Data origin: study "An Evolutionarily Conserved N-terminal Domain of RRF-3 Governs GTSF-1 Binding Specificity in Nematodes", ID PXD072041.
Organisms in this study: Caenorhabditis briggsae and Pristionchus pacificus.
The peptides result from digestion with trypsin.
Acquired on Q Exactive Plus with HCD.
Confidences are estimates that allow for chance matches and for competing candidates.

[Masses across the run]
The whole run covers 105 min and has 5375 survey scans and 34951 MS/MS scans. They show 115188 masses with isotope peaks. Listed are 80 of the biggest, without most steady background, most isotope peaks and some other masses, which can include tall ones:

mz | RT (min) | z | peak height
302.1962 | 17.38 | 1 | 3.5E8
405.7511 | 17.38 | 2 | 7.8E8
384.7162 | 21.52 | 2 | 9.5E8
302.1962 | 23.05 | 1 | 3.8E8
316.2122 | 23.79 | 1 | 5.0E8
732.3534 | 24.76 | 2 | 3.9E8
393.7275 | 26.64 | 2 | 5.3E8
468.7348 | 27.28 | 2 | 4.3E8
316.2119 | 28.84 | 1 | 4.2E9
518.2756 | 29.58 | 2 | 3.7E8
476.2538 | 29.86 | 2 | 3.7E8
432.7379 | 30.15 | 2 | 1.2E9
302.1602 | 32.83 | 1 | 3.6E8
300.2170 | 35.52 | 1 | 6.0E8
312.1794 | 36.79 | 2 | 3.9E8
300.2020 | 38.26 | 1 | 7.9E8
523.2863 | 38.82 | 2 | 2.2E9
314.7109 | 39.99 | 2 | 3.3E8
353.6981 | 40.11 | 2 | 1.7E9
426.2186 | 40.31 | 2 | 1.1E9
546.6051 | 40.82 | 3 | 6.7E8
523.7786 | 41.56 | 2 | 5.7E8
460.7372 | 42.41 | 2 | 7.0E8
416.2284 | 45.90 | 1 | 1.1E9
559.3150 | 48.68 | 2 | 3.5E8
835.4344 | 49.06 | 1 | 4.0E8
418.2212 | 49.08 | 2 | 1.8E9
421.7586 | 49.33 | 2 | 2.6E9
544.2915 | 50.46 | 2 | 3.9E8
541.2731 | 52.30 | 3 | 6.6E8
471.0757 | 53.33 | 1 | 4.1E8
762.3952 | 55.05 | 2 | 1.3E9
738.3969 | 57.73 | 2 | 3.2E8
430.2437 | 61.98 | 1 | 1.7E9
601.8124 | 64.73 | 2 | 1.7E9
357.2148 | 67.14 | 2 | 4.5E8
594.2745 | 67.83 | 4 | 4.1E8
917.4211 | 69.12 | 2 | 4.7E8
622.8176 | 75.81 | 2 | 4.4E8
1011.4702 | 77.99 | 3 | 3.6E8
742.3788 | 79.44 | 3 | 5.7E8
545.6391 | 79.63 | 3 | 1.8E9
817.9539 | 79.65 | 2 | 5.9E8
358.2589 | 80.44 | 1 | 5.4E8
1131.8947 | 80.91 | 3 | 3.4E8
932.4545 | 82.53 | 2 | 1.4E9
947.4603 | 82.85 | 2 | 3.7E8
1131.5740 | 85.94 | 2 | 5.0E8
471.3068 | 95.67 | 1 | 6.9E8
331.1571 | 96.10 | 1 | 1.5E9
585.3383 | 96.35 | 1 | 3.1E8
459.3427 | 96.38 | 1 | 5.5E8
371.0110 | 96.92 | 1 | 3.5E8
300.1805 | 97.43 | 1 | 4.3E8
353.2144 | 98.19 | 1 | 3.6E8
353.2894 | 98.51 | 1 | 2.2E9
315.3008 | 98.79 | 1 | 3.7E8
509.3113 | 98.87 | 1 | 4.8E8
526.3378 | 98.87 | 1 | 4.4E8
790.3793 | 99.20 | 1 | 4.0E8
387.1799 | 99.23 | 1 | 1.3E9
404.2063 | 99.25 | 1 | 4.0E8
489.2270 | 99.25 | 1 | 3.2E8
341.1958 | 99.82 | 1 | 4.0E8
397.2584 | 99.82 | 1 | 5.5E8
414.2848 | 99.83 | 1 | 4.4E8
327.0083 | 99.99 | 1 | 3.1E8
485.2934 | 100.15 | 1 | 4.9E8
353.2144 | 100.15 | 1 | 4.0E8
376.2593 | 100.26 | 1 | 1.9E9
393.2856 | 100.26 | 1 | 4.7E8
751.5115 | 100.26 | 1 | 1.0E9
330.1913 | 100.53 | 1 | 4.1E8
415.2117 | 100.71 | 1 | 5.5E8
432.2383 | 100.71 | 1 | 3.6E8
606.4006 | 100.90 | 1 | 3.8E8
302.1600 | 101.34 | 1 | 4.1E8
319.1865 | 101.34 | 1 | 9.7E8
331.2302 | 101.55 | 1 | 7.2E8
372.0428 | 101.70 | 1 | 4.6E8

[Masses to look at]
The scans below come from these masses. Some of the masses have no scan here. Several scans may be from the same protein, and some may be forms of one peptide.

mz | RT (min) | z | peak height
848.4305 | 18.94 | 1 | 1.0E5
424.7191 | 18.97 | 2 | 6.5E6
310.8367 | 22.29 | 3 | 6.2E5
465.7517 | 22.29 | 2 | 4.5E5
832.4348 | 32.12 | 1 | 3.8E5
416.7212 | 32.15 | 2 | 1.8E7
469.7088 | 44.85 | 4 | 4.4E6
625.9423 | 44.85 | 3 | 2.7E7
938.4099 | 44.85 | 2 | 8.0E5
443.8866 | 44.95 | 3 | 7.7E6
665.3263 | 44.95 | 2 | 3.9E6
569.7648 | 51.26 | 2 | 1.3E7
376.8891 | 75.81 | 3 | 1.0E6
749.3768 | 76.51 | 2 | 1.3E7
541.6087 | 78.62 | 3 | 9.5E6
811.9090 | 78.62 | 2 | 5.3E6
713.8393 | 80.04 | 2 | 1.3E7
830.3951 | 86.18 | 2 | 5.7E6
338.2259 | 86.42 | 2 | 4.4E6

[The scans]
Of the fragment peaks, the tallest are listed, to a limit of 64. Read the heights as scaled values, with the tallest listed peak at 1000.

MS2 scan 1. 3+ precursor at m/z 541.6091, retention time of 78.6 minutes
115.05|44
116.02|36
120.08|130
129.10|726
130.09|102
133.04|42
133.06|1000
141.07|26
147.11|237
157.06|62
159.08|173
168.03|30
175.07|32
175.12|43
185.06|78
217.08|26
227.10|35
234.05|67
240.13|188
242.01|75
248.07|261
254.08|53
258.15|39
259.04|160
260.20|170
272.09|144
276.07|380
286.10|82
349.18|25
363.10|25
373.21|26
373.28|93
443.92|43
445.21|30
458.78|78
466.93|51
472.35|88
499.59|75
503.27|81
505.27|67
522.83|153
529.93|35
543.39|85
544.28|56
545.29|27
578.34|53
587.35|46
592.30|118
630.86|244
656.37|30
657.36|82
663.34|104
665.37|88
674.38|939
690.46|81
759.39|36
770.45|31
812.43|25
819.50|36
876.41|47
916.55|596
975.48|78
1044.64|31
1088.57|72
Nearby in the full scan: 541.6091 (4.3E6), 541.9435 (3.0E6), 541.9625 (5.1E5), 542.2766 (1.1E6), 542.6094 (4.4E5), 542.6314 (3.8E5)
Annotation: 147.11 is y1, 260.20 is y2, 373.28 is y3, 472.35 is y4, 543.39 is y5, 690.46 is y6, 819.50 is y7, 916.55 is y8, 458.78 is y8²⁺, 1044.64 is y9, 522.83 is y9²⁺, 587.35 is y10²⁺, 630.86 is y11²⁺, 674.38 is y12²⁺, 503.27 is y13³⁺, 276.07 is b2, 363.10 is b3, 129.10 is y1-H2O, 130.09 is y1-NH3, 578.34 is y10-H2O²⁺, 665.37 is y12-H2O²⁺, 248.07 is a2, 157.06 is int(SS-H2O), 175.07 is int(SS), 217.08 is int(SE), 227.10 is int(PE), 240.13 is int(EK-H2O), 258.15 is int(EK), 445.21 is int(PEFA), 544.28 is int(PEFAV), 657.36 is int(PEFAVL), 120.08 is immonium F, 133.04 is immonium C(cam)
Leading candidate: DC[Carbamidomethyl]SSEKPEFAVLLK, probability 99%
Protein: Uncharacterized protein (WBGene00111438, A0A454XUG5, Pristionchus pacificus)

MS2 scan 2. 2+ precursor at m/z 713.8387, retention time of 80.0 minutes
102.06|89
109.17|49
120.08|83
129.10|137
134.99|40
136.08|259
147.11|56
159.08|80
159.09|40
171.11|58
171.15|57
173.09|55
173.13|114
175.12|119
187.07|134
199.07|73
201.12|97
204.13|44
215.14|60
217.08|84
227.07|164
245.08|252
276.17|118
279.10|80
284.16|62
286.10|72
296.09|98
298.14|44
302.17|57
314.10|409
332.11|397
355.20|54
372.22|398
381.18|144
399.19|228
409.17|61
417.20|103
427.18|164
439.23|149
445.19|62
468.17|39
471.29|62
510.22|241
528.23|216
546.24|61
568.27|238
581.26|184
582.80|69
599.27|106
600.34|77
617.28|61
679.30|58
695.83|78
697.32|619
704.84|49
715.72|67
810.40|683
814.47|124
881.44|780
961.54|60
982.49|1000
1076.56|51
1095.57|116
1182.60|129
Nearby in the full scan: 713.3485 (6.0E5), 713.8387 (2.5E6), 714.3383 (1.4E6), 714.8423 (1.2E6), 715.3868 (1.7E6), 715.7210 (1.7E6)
Annotation: 175.12 is y1, 276.17 is y2, 439.23 is y3, 568.27 is y4, 697.32 is y5, 810.40 is y6, 881.44 is y7, 982.49 is y8, 1095.57 is y9, 1182.60 is y10, 245.08 is b2, 332.11 is b3, 445.19 is b4, 546.24 is b5, 617.28 is b6, 582.80 is y10-H2O²⁺, 227.07 is b2-H2O, 314.10 is b3-H2O, 427.18 is b4-H2O, 528.23 is b5-H2O, 599.27 is b6-H2O, 102.06 is a1, 217.08 is a2, 417.20 is a4, 704.84 is prec-H2O²⁺, 173.09 is int(TA), 173.13 is int(SL-CO), 201.12 is int(SL), 215.14 is int(LT), 284.16 is int(SLT-H2O), 302.17 is int(SLT), 136.08 is immonium Y
Leading candidate: EDSLTALEEYTR, probability 99%
Protein: Uncharacterized protein (WBGene00111438, A0A454XUG5, Pristionchus pacificus)

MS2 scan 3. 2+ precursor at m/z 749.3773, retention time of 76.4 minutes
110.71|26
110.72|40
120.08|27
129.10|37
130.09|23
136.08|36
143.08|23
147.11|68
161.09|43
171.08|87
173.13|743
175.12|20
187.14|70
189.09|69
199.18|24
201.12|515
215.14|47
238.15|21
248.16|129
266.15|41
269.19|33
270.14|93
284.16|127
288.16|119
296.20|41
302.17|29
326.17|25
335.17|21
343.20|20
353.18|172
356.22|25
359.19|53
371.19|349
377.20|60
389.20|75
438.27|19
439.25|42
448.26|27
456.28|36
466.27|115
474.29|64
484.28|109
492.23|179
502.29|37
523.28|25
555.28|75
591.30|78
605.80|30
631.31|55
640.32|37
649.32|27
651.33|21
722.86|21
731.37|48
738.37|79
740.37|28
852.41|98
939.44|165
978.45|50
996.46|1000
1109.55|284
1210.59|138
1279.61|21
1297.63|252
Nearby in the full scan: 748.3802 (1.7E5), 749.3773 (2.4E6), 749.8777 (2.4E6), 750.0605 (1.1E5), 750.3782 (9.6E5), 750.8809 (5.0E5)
Annotation: 147.11 is y1, 248.16 is y2, 377.20 is y3, 492.23 is y4, 591.30 is y5, 738.37 is y6, 852.41 is y7, 939.44 is y8, 996.46 is y9, 1109.55 is y10, 555.28 is y10²⁺, 1210.59 is y11, 605.80 is y11²⁺, 1297.63 is y12, 649.32 is y12²⁺, 201.12 is b2, 288.16 is b3, 389.20 is b4, 502.29 is b5, 129.10 is y1-H2O, 130.09 is y1-NH3, 359.19 is y3-H2O, 978.45 is y9-H2O, 1279.61 is y12-H2O, 640.32 is y12-H2O²⁺, 270.14 is b3-H2O, 371.19 is b4-H2O, 484.28 is b5-H2O, 173.13 is a2, 474.29 is a5, 740.37 is prec-H2O²⁺, 161.09 is int(ST-CO), 171.08 is int(ST-H2O), 187.14 is int(TL-CO), 189.09 is int(ST), 215.14 is int(TL), 284.16 is int(LST-H2O), 302.17 is int(LST), 120.08 is immonium F
Leading candidate: SLSTLGSNFVDETK, probability 99%
Protein: Uncharacterized protein (WBGene00111438, A0A454XUG5, Pristionchus pacificus)

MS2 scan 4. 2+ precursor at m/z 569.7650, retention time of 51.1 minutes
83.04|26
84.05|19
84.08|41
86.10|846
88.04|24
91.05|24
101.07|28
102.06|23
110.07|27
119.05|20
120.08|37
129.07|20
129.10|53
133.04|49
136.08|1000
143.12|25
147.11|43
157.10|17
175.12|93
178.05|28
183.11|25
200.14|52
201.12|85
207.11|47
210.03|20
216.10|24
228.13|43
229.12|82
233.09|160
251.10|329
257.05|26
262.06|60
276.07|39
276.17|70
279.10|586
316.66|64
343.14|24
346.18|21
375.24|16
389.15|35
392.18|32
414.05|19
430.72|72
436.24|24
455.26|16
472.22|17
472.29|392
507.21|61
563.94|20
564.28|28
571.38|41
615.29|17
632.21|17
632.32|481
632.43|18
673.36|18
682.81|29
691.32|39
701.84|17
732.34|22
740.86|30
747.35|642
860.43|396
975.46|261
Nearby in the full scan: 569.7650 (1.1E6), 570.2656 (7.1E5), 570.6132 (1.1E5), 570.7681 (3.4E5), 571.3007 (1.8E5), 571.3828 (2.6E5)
Annotation: 175.12 is y1, 276.17 is y2, 375.24 is y3, 472.29 is y4, 632.32 is y5, 316.66 is y5²⁺, 747.35 is y6, 860.43 is y7, 430.72 is y7²⁺, 975.46 is y8, 279.10 is b2, 392.18 is b3, 507.21 is b4, 455.26 is y4-NH3, 228.13 is y4-NH3²⁺, 615.29 is y5-NH3, 251.10 is a2, 183.11 is int(VT-H2O), 201.12 is int(VT), 229.12 is int(DI), 276.07 is int(DC[Carbamidomethyl]), 389.15 is int(IDC[Carbamidomethyl]), 86.10 is immonium L/I, 88.04 is immonium D, 133.04 is immonium C(cam), 136.08 is immonium Y
Leading candidate: YDIDC[Carbamidomethyl]PVTR, probability 99%
Protein: Uncharacterized protein (WBGene00111438, A0A454XUG5, Pristionchus pacificus)

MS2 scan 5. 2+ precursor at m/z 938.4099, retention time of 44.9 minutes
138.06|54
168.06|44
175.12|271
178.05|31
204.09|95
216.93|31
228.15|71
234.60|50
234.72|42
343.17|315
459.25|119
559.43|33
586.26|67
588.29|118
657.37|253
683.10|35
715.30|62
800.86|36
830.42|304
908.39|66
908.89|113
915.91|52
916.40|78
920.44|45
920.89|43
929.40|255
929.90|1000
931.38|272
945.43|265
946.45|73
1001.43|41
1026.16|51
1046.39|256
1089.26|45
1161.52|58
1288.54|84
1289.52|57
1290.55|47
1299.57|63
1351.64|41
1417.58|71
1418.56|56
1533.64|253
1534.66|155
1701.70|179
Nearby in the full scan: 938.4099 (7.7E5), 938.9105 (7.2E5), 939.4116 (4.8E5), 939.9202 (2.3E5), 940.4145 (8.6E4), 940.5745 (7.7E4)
Annotation: 175.12 is y1, 459.25 is y3, 588.29 is y4, 830.42 is y6, 945.43 is y7, 1161.52 is y9, 1290.55 is y10, 1533.64 is y12, 228.15 is b2, 343.17 is b3, 586.26 is b5, 715.30 is b6, 931.38 is b8, 1046.39 is b9, 1288.54 is b11, 1417.58 is b12, 1701.70 is b14, 929.40 is prec-H2O²⁺, 929.90 is prec-NH3²⁺
Leading candidate: RADNEETDDIEEFHR, probability 99%
Protein: Uncharacterized protein (WBGene00111438, A0A454XUG5, Pristionchus pacificus)

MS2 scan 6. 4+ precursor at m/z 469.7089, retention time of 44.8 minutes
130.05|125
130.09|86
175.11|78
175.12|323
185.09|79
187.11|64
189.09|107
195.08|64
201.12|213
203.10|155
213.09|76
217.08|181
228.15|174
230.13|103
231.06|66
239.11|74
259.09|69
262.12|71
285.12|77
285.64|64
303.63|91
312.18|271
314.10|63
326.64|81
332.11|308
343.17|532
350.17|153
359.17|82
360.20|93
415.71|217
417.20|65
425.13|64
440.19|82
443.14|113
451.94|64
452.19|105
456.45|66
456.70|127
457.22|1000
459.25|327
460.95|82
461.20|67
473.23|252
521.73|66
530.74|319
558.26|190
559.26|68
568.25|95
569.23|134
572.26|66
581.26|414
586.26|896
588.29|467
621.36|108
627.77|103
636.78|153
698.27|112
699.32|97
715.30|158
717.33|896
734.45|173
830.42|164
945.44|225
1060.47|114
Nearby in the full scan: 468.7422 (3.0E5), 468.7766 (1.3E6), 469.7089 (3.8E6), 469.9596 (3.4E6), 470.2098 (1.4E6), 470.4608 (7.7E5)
Same neutral mass as scan 5, in a different charge state and at about the same time. The peaks in common include scan 5's b3, b5, b6, y1, y3, y4, y6 and y7.
Annotation: 175.12 is y1, 312.18 is y2, 459.25 is y3, 230.13 is y3²⁺, 588.29 is y4, 717.33 is y5, 359.17 is y5²⁺, 830.42 is y6, 415.71 is y6²⁺, 945.44 is y7, 473.23 is y7²⁺, 1060.47 is y8, 530.74 is y8²⁺, 581.26 is y9²⁺, 228.15 is b2, 343.17 is b3, 457.22 is b4, 586.26 is b5, 715.30 is b6, 285.64 is y4-H2O²⁺, 699.32 is y5-H2O, 350.17 is y5-H2O²⁺, 521.73 is y8-H2O²⁺, 572.26 is y9-H2O²⁺, 636.78 is y10-H2O²⁺, 440.19 is b4-NH3, 568.25 is b5-H2O, 569.23 is b5-NH3, 285.12 is b5-NH3²⁺, 698.27 is b6-NH3, 558.26 is a5, 189.09 is int(TD-CO), 217.08 is int(TD), 231.06 is int(DD), 259.09 is int(EE), 314.10 is int(TDD-H2O), 332.11 is int(TDD)
Leading candidate: RADNEETDDIEEFHR, probability 99%
Protein: Uncharacterized protein (WBGene00111438, A0A454XUG5, Pristionchus pacificus)

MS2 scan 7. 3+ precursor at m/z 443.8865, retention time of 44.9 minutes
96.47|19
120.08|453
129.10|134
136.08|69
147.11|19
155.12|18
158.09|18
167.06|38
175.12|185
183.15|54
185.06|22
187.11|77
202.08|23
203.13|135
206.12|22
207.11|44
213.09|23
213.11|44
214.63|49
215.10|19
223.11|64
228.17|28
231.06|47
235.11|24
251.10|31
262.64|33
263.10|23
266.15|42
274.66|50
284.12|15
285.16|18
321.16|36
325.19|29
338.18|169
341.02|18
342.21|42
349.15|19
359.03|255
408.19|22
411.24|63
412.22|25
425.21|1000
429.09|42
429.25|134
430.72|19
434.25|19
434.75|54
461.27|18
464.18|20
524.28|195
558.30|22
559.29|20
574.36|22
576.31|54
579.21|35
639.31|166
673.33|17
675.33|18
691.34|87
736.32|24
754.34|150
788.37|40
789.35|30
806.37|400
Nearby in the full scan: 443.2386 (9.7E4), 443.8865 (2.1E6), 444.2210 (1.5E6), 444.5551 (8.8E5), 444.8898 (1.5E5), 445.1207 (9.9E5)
Annotation: 175.12 is y1, 338.18 is y2, 425.21 is y3, 213.11 is y3²⁺, 524.28 is y4, 262.64 is y4²⁺, 639.31 is y5, 754.34 is y6, 228.17 is b2, 342.21 is b3, 429.25 is b4, 576.31 is b5, 691.34 is b6, 806.37 is b7, 158.09 is y1-NH3, 321.16 is y2-NH3, 408.19 is y3-NH3, 736.32 is y6-H2O, 325.19 is b3-NH3, 411.24 is b4-H2O, 412.22 is b4-NH3, 206.12 is b4-H2O²⁺, 558.30 is b5-H2O, 559.29 is b5-NH3, 673.33 is b6-H2O, 187.11 is int(VS), 202.08 is int(NS), 207.11 is int(SF-CO), 215.10 is int(DV), 223.11 is int(SY-CO), 231.06 is int(DD), 235.11 is int(SF), 251.10 is int(SY), 263.10 is int(FD), 349.15 is int(NSF), 464.18 is int(NSFD), 120.08 is immonium F, 136.08 is immonium Y
Leading candidate: KVNSFDDVSYR, probability 99%
Protein: Uncharacterized protein (WBGene00111438, A0A454XUG5, Pristionchus pacificus)

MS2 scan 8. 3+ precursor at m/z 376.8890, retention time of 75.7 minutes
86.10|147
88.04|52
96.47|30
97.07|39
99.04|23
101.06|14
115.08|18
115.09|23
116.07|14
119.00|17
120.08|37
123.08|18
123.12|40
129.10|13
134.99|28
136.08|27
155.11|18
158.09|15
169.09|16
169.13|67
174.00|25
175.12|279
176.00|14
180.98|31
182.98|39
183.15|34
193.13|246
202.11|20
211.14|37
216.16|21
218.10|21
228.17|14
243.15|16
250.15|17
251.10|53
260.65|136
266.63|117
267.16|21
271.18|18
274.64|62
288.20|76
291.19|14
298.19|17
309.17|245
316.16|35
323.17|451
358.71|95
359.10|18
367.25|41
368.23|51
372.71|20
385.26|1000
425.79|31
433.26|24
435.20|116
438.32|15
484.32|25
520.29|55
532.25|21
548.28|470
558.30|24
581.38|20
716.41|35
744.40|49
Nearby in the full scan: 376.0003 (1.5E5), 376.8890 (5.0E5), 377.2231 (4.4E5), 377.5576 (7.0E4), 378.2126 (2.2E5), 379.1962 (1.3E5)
Annotation: 175.12 is y1, 288.20 is y2, 385.26 is y3, 193.13 is y3²⁺, 484.32 is y4, 581.38 is y5, 291.19 is y5²⁺, 425.79 is y7²⁺, 435.20 is b3, 218.10 is b3²⁺, 548.28 is b4, 274.64 is b4²⁺, 323.17 is b5²⁺, 744.40 is b6, 372.71 is b6²⁺, 158.09 is y1-NH3, 271.18 is y2-NH3, 367.25 is y3-H2O, 368.23 is y3-NH3, 88.04 is a1, 251.10 is a2, 520.29 is a4, 716.41 is a6, 183.15 is int(LP-CO), 211.14 is int(LP), 433.26 is int(YRL), 86.10 is immonium L/I, 136.08 is immonium Y
Leading candidate: DYRLPVPLR, probability 99%
Protein: Uncharacterized protein (WBGene00111438, A0A454XUG5, Pristionchus pacificus)

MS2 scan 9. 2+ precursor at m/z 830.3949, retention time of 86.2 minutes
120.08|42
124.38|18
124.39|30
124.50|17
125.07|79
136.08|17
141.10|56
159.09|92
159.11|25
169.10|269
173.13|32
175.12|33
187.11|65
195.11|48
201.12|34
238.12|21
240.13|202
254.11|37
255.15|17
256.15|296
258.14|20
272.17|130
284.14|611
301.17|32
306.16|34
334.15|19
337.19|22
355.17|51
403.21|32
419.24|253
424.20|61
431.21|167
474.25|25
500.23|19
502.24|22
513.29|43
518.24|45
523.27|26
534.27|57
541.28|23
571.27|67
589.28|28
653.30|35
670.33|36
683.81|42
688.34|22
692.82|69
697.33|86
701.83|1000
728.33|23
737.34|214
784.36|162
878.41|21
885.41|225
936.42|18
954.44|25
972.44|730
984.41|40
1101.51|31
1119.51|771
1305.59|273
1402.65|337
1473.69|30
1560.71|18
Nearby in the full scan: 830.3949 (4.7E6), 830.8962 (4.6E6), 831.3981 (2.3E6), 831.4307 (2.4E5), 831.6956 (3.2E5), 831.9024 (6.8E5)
Annotation: 175.12 is y1, 272.17 is y2, 419.24 is y3, 534.27 is y4, 697.33 is y5, 784.36 is y6, 885.41 is y7, 972.44 is y8, 1119.51 is y9, 1305.59 is y10, 653.30 is y10²⁺, 1402.65 is y11, 701.83 is y11²⁺, 1473.69 is y12, 737.34 is y12²⁺, 1560.71 is y13, 187.11 is b2, 258.14 is b3, 541.28 is b5, 255.15 is y2-NH3, 954.44 is y8-H2O, 1101.51 is y9-H2O, 692.82 is y11-H2O²⁺, 728.33 is y12-H2O²⁺, 169.10 is b2-H2O, 240.13 is b3-H2O, 337.19 is b4-H2O, 523.27 is b5-H2O, 670.33 is b6-H2O, 159.11 is a2, 513.29 is a5, 256.15 is int(PW-CO), 284.14 is int(PW), 306.16 is int(WF-CO), 334.15 is int(WF), 431.21 is int(PWF), 502.24 is int(APWF), 518.24 is int(PWFS), 120.08 is immonium F, 136.08 is immonium Y, 159.09 is immonium W
Leading candidate: VSAPWFSTSYDFPR, probability 99%
Protein: Uncharacterized protein (WBGene00111438, A0A454XUG5, Pristionchus pacificus)

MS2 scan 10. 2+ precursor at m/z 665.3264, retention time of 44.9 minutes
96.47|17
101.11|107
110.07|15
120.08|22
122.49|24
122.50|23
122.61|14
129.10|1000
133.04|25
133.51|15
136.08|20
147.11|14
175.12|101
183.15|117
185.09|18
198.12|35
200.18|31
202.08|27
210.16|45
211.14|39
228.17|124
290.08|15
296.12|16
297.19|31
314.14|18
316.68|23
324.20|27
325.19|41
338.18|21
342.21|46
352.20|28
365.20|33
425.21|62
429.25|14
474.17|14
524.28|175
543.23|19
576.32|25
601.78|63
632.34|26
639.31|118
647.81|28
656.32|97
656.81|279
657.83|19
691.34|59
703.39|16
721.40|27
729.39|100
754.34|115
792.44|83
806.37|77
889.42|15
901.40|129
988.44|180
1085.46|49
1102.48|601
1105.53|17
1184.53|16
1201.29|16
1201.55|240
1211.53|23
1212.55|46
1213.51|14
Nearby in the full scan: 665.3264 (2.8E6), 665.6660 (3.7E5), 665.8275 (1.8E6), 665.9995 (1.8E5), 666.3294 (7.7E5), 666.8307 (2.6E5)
The same neutral mass as scan 7, in a different charge state and at about the same time. Recurring here: that scan's b6, b7, y1, y2, y3, y4, y5 and y6.
Annotation: 175.12 is y1, 338.18 is y2, 425.21 is y3, 524.28 is y4, 639.31 is y5, 754.34 is y6, 901.40 is y7, 988.44 is y8, 1102.48 is y9, 1201.55 is y10, 228.17 is b2, 342.21 is b3, 429.25 is b4, 576.32 is b5, 691.34 is b6, 806.37 is b7, 1085.46 is y9-NH3, 543.23 is y9-NH3²⁺, 1184.53 is y10-NH3, 210.16 is b2-H2O, 211.14 is b2-NH3, 324.20 is b3-H2O, 325.19 is b3-NH3, 101.11 is a1, 200.18 is a2, 656.32 is prec-H2O²⁺, 656.81 is prec-NH3²⁺, 202.08 is int(NS), 120.08 is immonium F, 136.08 is immonium Y
Leading candidate: KVNSFDDVSYR, probability 99%
Protein: Uncharacterized protein (WBGene00111438, A0A454XUG5, Pristionchus pacificus)

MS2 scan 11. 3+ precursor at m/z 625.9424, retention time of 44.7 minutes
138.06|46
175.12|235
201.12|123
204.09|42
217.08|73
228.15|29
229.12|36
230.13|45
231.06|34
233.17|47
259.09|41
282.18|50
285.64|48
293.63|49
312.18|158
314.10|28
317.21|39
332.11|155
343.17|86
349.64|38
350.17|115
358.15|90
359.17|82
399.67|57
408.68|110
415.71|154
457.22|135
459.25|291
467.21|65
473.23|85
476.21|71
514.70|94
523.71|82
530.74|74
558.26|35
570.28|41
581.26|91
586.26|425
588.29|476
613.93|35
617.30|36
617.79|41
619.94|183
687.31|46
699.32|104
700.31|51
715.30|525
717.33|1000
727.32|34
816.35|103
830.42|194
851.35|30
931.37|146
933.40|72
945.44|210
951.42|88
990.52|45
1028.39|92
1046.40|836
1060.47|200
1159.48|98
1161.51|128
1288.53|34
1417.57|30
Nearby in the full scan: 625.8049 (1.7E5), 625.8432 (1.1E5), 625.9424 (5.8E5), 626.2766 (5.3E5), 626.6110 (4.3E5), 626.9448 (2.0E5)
Same neutral mass as scan 5, at another charge and at about the same time. Shared peaks include scan 5's b11, b12, y1, y3, y4, y6, y7 and y9.
Annotation: 175.12 is y1, 312.18 is y2, 459.25 is y3, 230.13 is y3²⁺, 588.29 is y4, 717.33 is y5, 359.17 is y5²⁺, 830.42 is y6, 415.71 is y6²⁺, 945.44 is y7, 473.23 is y7²⁺, 1060.47 is y8, 530.74 is y8²⁺, 1161.51 is y9, 581.26 is y9²⁺, 228.15 is b2, 343.17 is b3, 457.22 is b4, 586.26 is b5, 293.63 is b5²⁺, 715.30 is b6, 358.15 is b6²⁺, 816.35 is b7, 408.68 is b7²⁺, 931.37 is b8, 1046.40 is b9, 523.71 is b9²⁺, 1159.48 is b10, 1288.53 is b11, 1417.57 is b12, 851.35 is b14²⁺, 570.28 is y4-H2O, 285.64 is y4-H2O²⁺, 699.32 is y5-H2O, 350.17 is y5-H2O²⁺, 349.64 is b6-NH3²⁺, 399.67 is b7-H2O²⁺, 1028.39 is b9-H2O, 514.70 is b9-H2O²⁺, 558.26 is a5, 687.31 is a6, 619.94 is prec-H2O³⁺, 201.12 is int(DI-CO), 217.08 is int(TD), 229.12 is int(DI), 231.06 is int(DD), 259.09 is int(EE), 314.10 is int(TDD-H2O), 332.11 is int(TDD)
Leading candidate: RADNEETDDIEEFHR, probability 99%
Protein: Uncharacterized protein (WBGene00111438, A0A454XUG5, Pristionchus pacificus)

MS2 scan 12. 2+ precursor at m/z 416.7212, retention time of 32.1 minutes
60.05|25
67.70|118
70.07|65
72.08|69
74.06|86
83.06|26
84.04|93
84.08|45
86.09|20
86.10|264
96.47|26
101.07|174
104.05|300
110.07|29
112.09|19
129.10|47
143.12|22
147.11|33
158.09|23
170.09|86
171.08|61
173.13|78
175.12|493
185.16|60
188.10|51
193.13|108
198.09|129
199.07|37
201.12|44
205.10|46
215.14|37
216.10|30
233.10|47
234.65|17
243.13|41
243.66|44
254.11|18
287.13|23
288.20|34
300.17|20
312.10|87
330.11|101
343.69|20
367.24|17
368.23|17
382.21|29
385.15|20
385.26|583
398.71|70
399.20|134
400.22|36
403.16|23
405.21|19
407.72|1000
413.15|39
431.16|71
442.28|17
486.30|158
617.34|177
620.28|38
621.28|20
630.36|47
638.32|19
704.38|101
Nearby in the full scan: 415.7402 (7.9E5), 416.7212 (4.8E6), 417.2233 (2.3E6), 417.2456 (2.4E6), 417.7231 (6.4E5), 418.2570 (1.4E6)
Annotation: 175.12 is y1, 288.20 is y2, 385.26 is y3, 486.30 is y4, 243.66 is y4²⁺, 617.34 is y5, 704.38 is y6, 216.10 is b2, 158.09 is y1-NH3, 367.24 is y3-H2O, 368.23 is y3-NH3, 234.65 is y4-H2O²⁺, 300.17 is y5-H2O²⁺, 343.69 is y6-H2O²⁺, 198.09 is b2-H2O, 199.07 is b2-NH3, 330.11 is b3-NH3, 431.16 is b4-NH3, 101.07 is a1, 188.10 is a2, 407.72 is prec-H2O²⁺, 205.10 is int(MT-CO), 233.10 is int(MT), 60.05 is immonium S, 70.07 is immonium P, 74.06 is immonium T, 84.04 is immonium Q-NH3, 86.10 is immonium L/I, 104.05 is immonium M, 112.09 is immonium R-NH3
Leading candidate: QSMTPIR, probability 99%
Protein: Uncharacterized protein (WBGene00111438, A0A454XUG5, Pristionchus pacificus)

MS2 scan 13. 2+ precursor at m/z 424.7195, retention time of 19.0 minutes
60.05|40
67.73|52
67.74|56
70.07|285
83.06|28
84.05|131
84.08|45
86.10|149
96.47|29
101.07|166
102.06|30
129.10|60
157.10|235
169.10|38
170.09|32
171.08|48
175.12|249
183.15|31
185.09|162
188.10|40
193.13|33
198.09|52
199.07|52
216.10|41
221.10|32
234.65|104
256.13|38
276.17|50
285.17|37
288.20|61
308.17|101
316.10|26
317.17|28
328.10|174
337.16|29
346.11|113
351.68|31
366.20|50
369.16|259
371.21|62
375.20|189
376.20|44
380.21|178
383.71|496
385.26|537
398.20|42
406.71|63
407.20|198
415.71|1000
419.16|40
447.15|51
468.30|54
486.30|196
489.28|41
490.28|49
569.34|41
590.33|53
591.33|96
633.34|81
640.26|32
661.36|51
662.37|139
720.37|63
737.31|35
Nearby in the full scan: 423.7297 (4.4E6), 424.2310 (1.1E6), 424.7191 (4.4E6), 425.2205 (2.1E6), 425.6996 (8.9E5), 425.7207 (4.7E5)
Relative to scan 12, the neutral mass is about 16.00 Da heavier. The peaks in common include that scan's b2, y1, y2, y3 and y4. Moved by the same mass: that scan's y5 to 633.34, y6 to 720.37.
Annotation: 175.12 is y1, 288.20 is y2, 385.26 is y3, 486.30 is y4, 633.34 is y5, 317.17 is y5²⁺, 720.37 is y6, 216.10 is b2, 468.30 is y4-H2O, 234.65 is y4-H2O²⁺, 569.34 is y5-CH4SO, 285.17 is y5-CH4SO²⁺, 308.17 is y5-H2O²⁺, 351.68 is y6-H2O²⁺, 198.09 is b2-H2O, 199.07 is b2-NH3, 346.11 is b3-NH3, 447.15 is b4-NH3, 101.07 is a1, 188.10 is a2, 415.71 is prec-H2O²⁺, 60.05 is immonium S, 70.07 is immonium P, 84.05 is immonium Q-NH3, 86.10 is immonium L/I
Leading candidate: QSM[Oxidation]TPIR, probability 99%
Protein: Uncharacterized protein (WBGene00111438, A0A454XUG5, Pristionchus pacificus)

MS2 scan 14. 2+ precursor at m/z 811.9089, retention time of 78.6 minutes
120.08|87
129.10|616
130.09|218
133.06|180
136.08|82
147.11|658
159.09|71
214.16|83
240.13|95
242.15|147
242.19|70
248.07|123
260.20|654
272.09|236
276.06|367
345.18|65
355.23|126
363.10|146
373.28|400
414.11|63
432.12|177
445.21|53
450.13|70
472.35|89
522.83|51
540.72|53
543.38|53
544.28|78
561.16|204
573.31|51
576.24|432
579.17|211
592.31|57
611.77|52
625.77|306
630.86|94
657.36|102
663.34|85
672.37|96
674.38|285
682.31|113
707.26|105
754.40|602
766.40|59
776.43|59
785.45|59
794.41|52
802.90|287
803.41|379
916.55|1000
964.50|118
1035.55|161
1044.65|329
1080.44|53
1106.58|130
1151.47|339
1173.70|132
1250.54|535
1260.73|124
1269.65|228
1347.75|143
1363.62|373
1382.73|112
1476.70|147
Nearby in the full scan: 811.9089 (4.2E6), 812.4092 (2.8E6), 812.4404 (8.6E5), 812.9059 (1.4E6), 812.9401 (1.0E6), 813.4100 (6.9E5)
The same neutral mass as scan 1, at another charge and at about the same time. Shared peaks include that scan's y3, y4, y5, y8, y9, y9²⁺, y11²⁺ and y12²⁺.
Annotation: 147.11 is y1, 260.20 is y2, 373.28 is y3, 472.35 is y4, 543.38 is y5, 916.55 is y8, 1044.65 is y9, 522.83 is y9²⁺, 1260.73 is y11, 630.86 is y11²⁺, 1347.75 is y12, 674.38 is y12²⁺, 754.40 is y13²⁺, 276.06 is b2, 363.10 is b3, 450.13 is b4, 579.17 is b5, 707.26 is b6, 1080.44 is b9, 540.72 is b9²⁺, 1151.47 is b10, 576.24 is b10²⁺, 1250.54 is b11, 625.77 is b11²⁺, 1363.62 is b12, 682.31 is b12²⁺, 1476.70 is b13, 129.10 is y1-H2O, 130.09 is y1-NH3, 242.19 is y2-H2O, 432.12 is b4-H2O, 561.16 is b5-H2O, 248.07 is a2, 802.90 is prec-H2O²⁺, 345.18 is int(SEK), 445.21 is int(PEFA), 544.28 is int(PEFAV), 657.36 is int(PEFAVL), 120.08 is immonium F, 803.41 is prec-H2O²⁺+i
Leading candidate: DC[Carbamidomethyl]SSEKPEFAVLLK, probability 99%
Protein: Uncharacterized protein (WBGene00111438, A0A454XUG5, Pristionchus pacificus)

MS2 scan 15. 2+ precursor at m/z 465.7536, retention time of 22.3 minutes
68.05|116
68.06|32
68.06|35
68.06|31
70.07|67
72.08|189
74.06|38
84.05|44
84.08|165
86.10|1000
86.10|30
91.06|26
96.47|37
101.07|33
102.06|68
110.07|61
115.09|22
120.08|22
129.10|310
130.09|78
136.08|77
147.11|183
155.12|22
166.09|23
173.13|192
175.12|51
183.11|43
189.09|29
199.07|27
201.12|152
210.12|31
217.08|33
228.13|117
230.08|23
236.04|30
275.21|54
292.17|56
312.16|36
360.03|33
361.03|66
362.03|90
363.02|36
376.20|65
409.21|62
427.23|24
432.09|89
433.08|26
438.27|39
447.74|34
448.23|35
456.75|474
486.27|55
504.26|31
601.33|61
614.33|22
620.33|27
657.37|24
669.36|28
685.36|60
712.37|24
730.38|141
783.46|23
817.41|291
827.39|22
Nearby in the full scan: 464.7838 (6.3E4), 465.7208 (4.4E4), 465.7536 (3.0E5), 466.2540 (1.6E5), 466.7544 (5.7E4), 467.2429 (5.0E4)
Annotation: 147.11 is y1, 275.21 is y2, 438.27 is y3, 601.33 is y4, 730.38 is y5, 817.41 is y6, 409.21 is y6²⁺, 201.12 is b2, 129.10 is y1-H2O, 130.09 is y1-NH3, 712.37 is y5-H2O, 183.11 is b2-H2O, 312.16 is b3-H2O, 173.13 is a2, 456.75 is prec-H2O²⁺, 189.09 is int(SE-CO), 199.07 is int(SE-H2O), 217.08 is int(SE), 292.17 is int(YK), 84.05 is immonium E-H2O, 84.08 is immonium K-NH3, 86.10 is immonium L/I, 102.06 is immonium E, 136.08 is immonium Y
Leading candidate: LSEYYKK, probability 90%
Protein: Uncharacterized protein (WBGene00111438, A0A454XUG5, Pristionchus pacificus)

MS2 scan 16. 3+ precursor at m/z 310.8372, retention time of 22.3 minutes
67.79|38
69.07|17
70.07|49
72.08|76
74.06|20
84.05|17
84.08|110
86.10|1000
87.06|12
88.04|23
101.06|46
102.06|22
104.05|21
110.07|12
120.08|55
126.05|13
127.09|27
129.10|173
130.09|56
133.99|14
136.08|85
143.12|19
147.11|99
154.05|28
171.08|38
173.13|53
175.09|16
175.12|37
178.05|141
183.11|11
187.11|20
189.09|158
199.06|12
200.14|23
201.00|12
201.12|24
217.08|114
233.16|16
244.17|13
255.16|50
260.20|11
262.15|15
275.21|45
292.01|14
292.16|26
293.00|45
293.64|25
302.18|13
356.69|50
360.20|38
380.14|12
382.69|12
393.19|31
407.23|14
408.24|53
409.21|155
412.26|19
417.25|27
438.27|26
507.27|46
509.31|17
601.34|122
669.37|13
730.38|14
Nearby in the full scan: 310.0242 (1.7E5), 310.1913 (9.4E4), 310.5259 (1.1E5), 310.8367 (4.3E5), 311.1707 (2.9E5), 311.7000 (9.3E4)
The same neutral mass as scan 15, at another charge and at about the same time. Recurring here: that scan's b2, y1, y2, y3, y4, y5 and y6²⁺.
Annotation: 147.11 is y1, 74.06 is y1²⁺, 275.21 is y2, 438.27 is y3, 601.34 is y4, 730.38 is y5, 409.21 is y6²⁺, 201.12 is b2, 129.10 is y1-H2O, 130.09 is y1-NH3, 356.69 is y5-H2O²⁺, 183.11 is b2-H2O, 173.13 is a2, 189.09 is int(SE-CO), 217.08 is int(SE), 292.16 is int(YK), 380.14 is int(SEY), 84.05 is immonium E-H2O, 84.08 is immonium K-NH3, 86.10 is immonium L/I, 102.06 is immonium E, 136.08 is immonium Y
Leading candidate: LSEYYKK, probability 99%
Protein: Uncharacterized protein (WBGene00111438, A0A454XUG5, Pristionchus pacificus)

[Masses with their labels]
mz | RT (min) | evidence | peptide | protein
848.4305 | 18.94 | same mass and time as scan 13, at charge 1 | QSM[Oxidation]TPIR | Uncharacterized protein (A0A454XUG5)
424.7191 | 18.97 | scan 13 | QSM[Oxidation]TPIR | Uncharacterized protein (A0A454XUG5)
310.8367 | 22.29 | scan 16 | LSEYYKK | Uncharacterized protein (A0A454XUG5)
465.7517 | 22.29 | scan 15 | LSEYYKK | Uncharacterized protein (A0A454XUG5)
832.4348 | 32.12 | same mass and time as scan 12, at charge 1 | QSMTPIR | Uncharacterized protein (A0A454XUG5)
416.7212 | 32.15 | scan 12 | QSMTPIR | Uncharacterized protein (A0A454XUG5)
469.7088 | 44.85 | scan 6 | RADNEETDDIEEFHR | Uncharacterized protein (A0A454XUG5)
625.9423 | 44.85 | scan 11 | RADNEETDDIEEFHR | Uncharacterized protein (A0A454XUG5)
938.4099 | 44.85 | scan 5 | RADNEETDDIEEFHR | Uncharacterized protein (A0A454XUG5)
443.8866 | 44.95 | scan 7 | KVNSFDDVSYR | Uncharacterized protein (A0A454XUG5)
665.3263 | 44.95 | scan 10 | KVNSFDDVSYR | Uncharacterized protein (A0A454XUG5)
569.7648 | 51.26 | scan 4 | YDIDC[Carbamidomethyl]PVTR | Uncharacterized protein (A0A454XUG5)
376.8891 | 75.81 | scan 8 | DYRLPVPLR | Uncharacterized protein (A0A454XUG5)
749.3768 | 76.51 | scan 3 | SLSTLGSNFVDETK | Uncharacterized protein (A0A454XUG5)
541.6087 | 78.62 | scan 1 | DC[Carbamidomethyl]SSEKPEFAVLLK | Uncharacterized protein (A0A454XUG5)
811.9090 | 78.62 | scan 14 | DC[Carbamidomethyl]SSEKPEFAVLLK | Uncharacterized protein (A0A454XUG5)
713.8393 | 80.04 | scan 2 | EDSLTALEEYTR | Uncharacterized protein (A0A454XUG5)
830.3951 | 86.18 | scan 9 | VSAPWFSTSYDFPR | Uncharacterized protein (A0A454XUG5)
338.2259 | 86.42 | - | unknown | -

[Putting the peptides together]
- Scans 1, 2, 3, 4, 5, 6, 7, 8, 9, 10, 11, 12, 13, 14, 15 and 16: 10 peptides of Uncharacterized protein (WBGene00111438, A0A454XUG5, Pristionchus pacificus). These scans cover residues 1267-1278, 1294-1302, 1314-1327, 1362-1370, 1377-1397, 1406-1416, 1429-1442, 1520-1526 and 1545-1559 of its 1709 residues.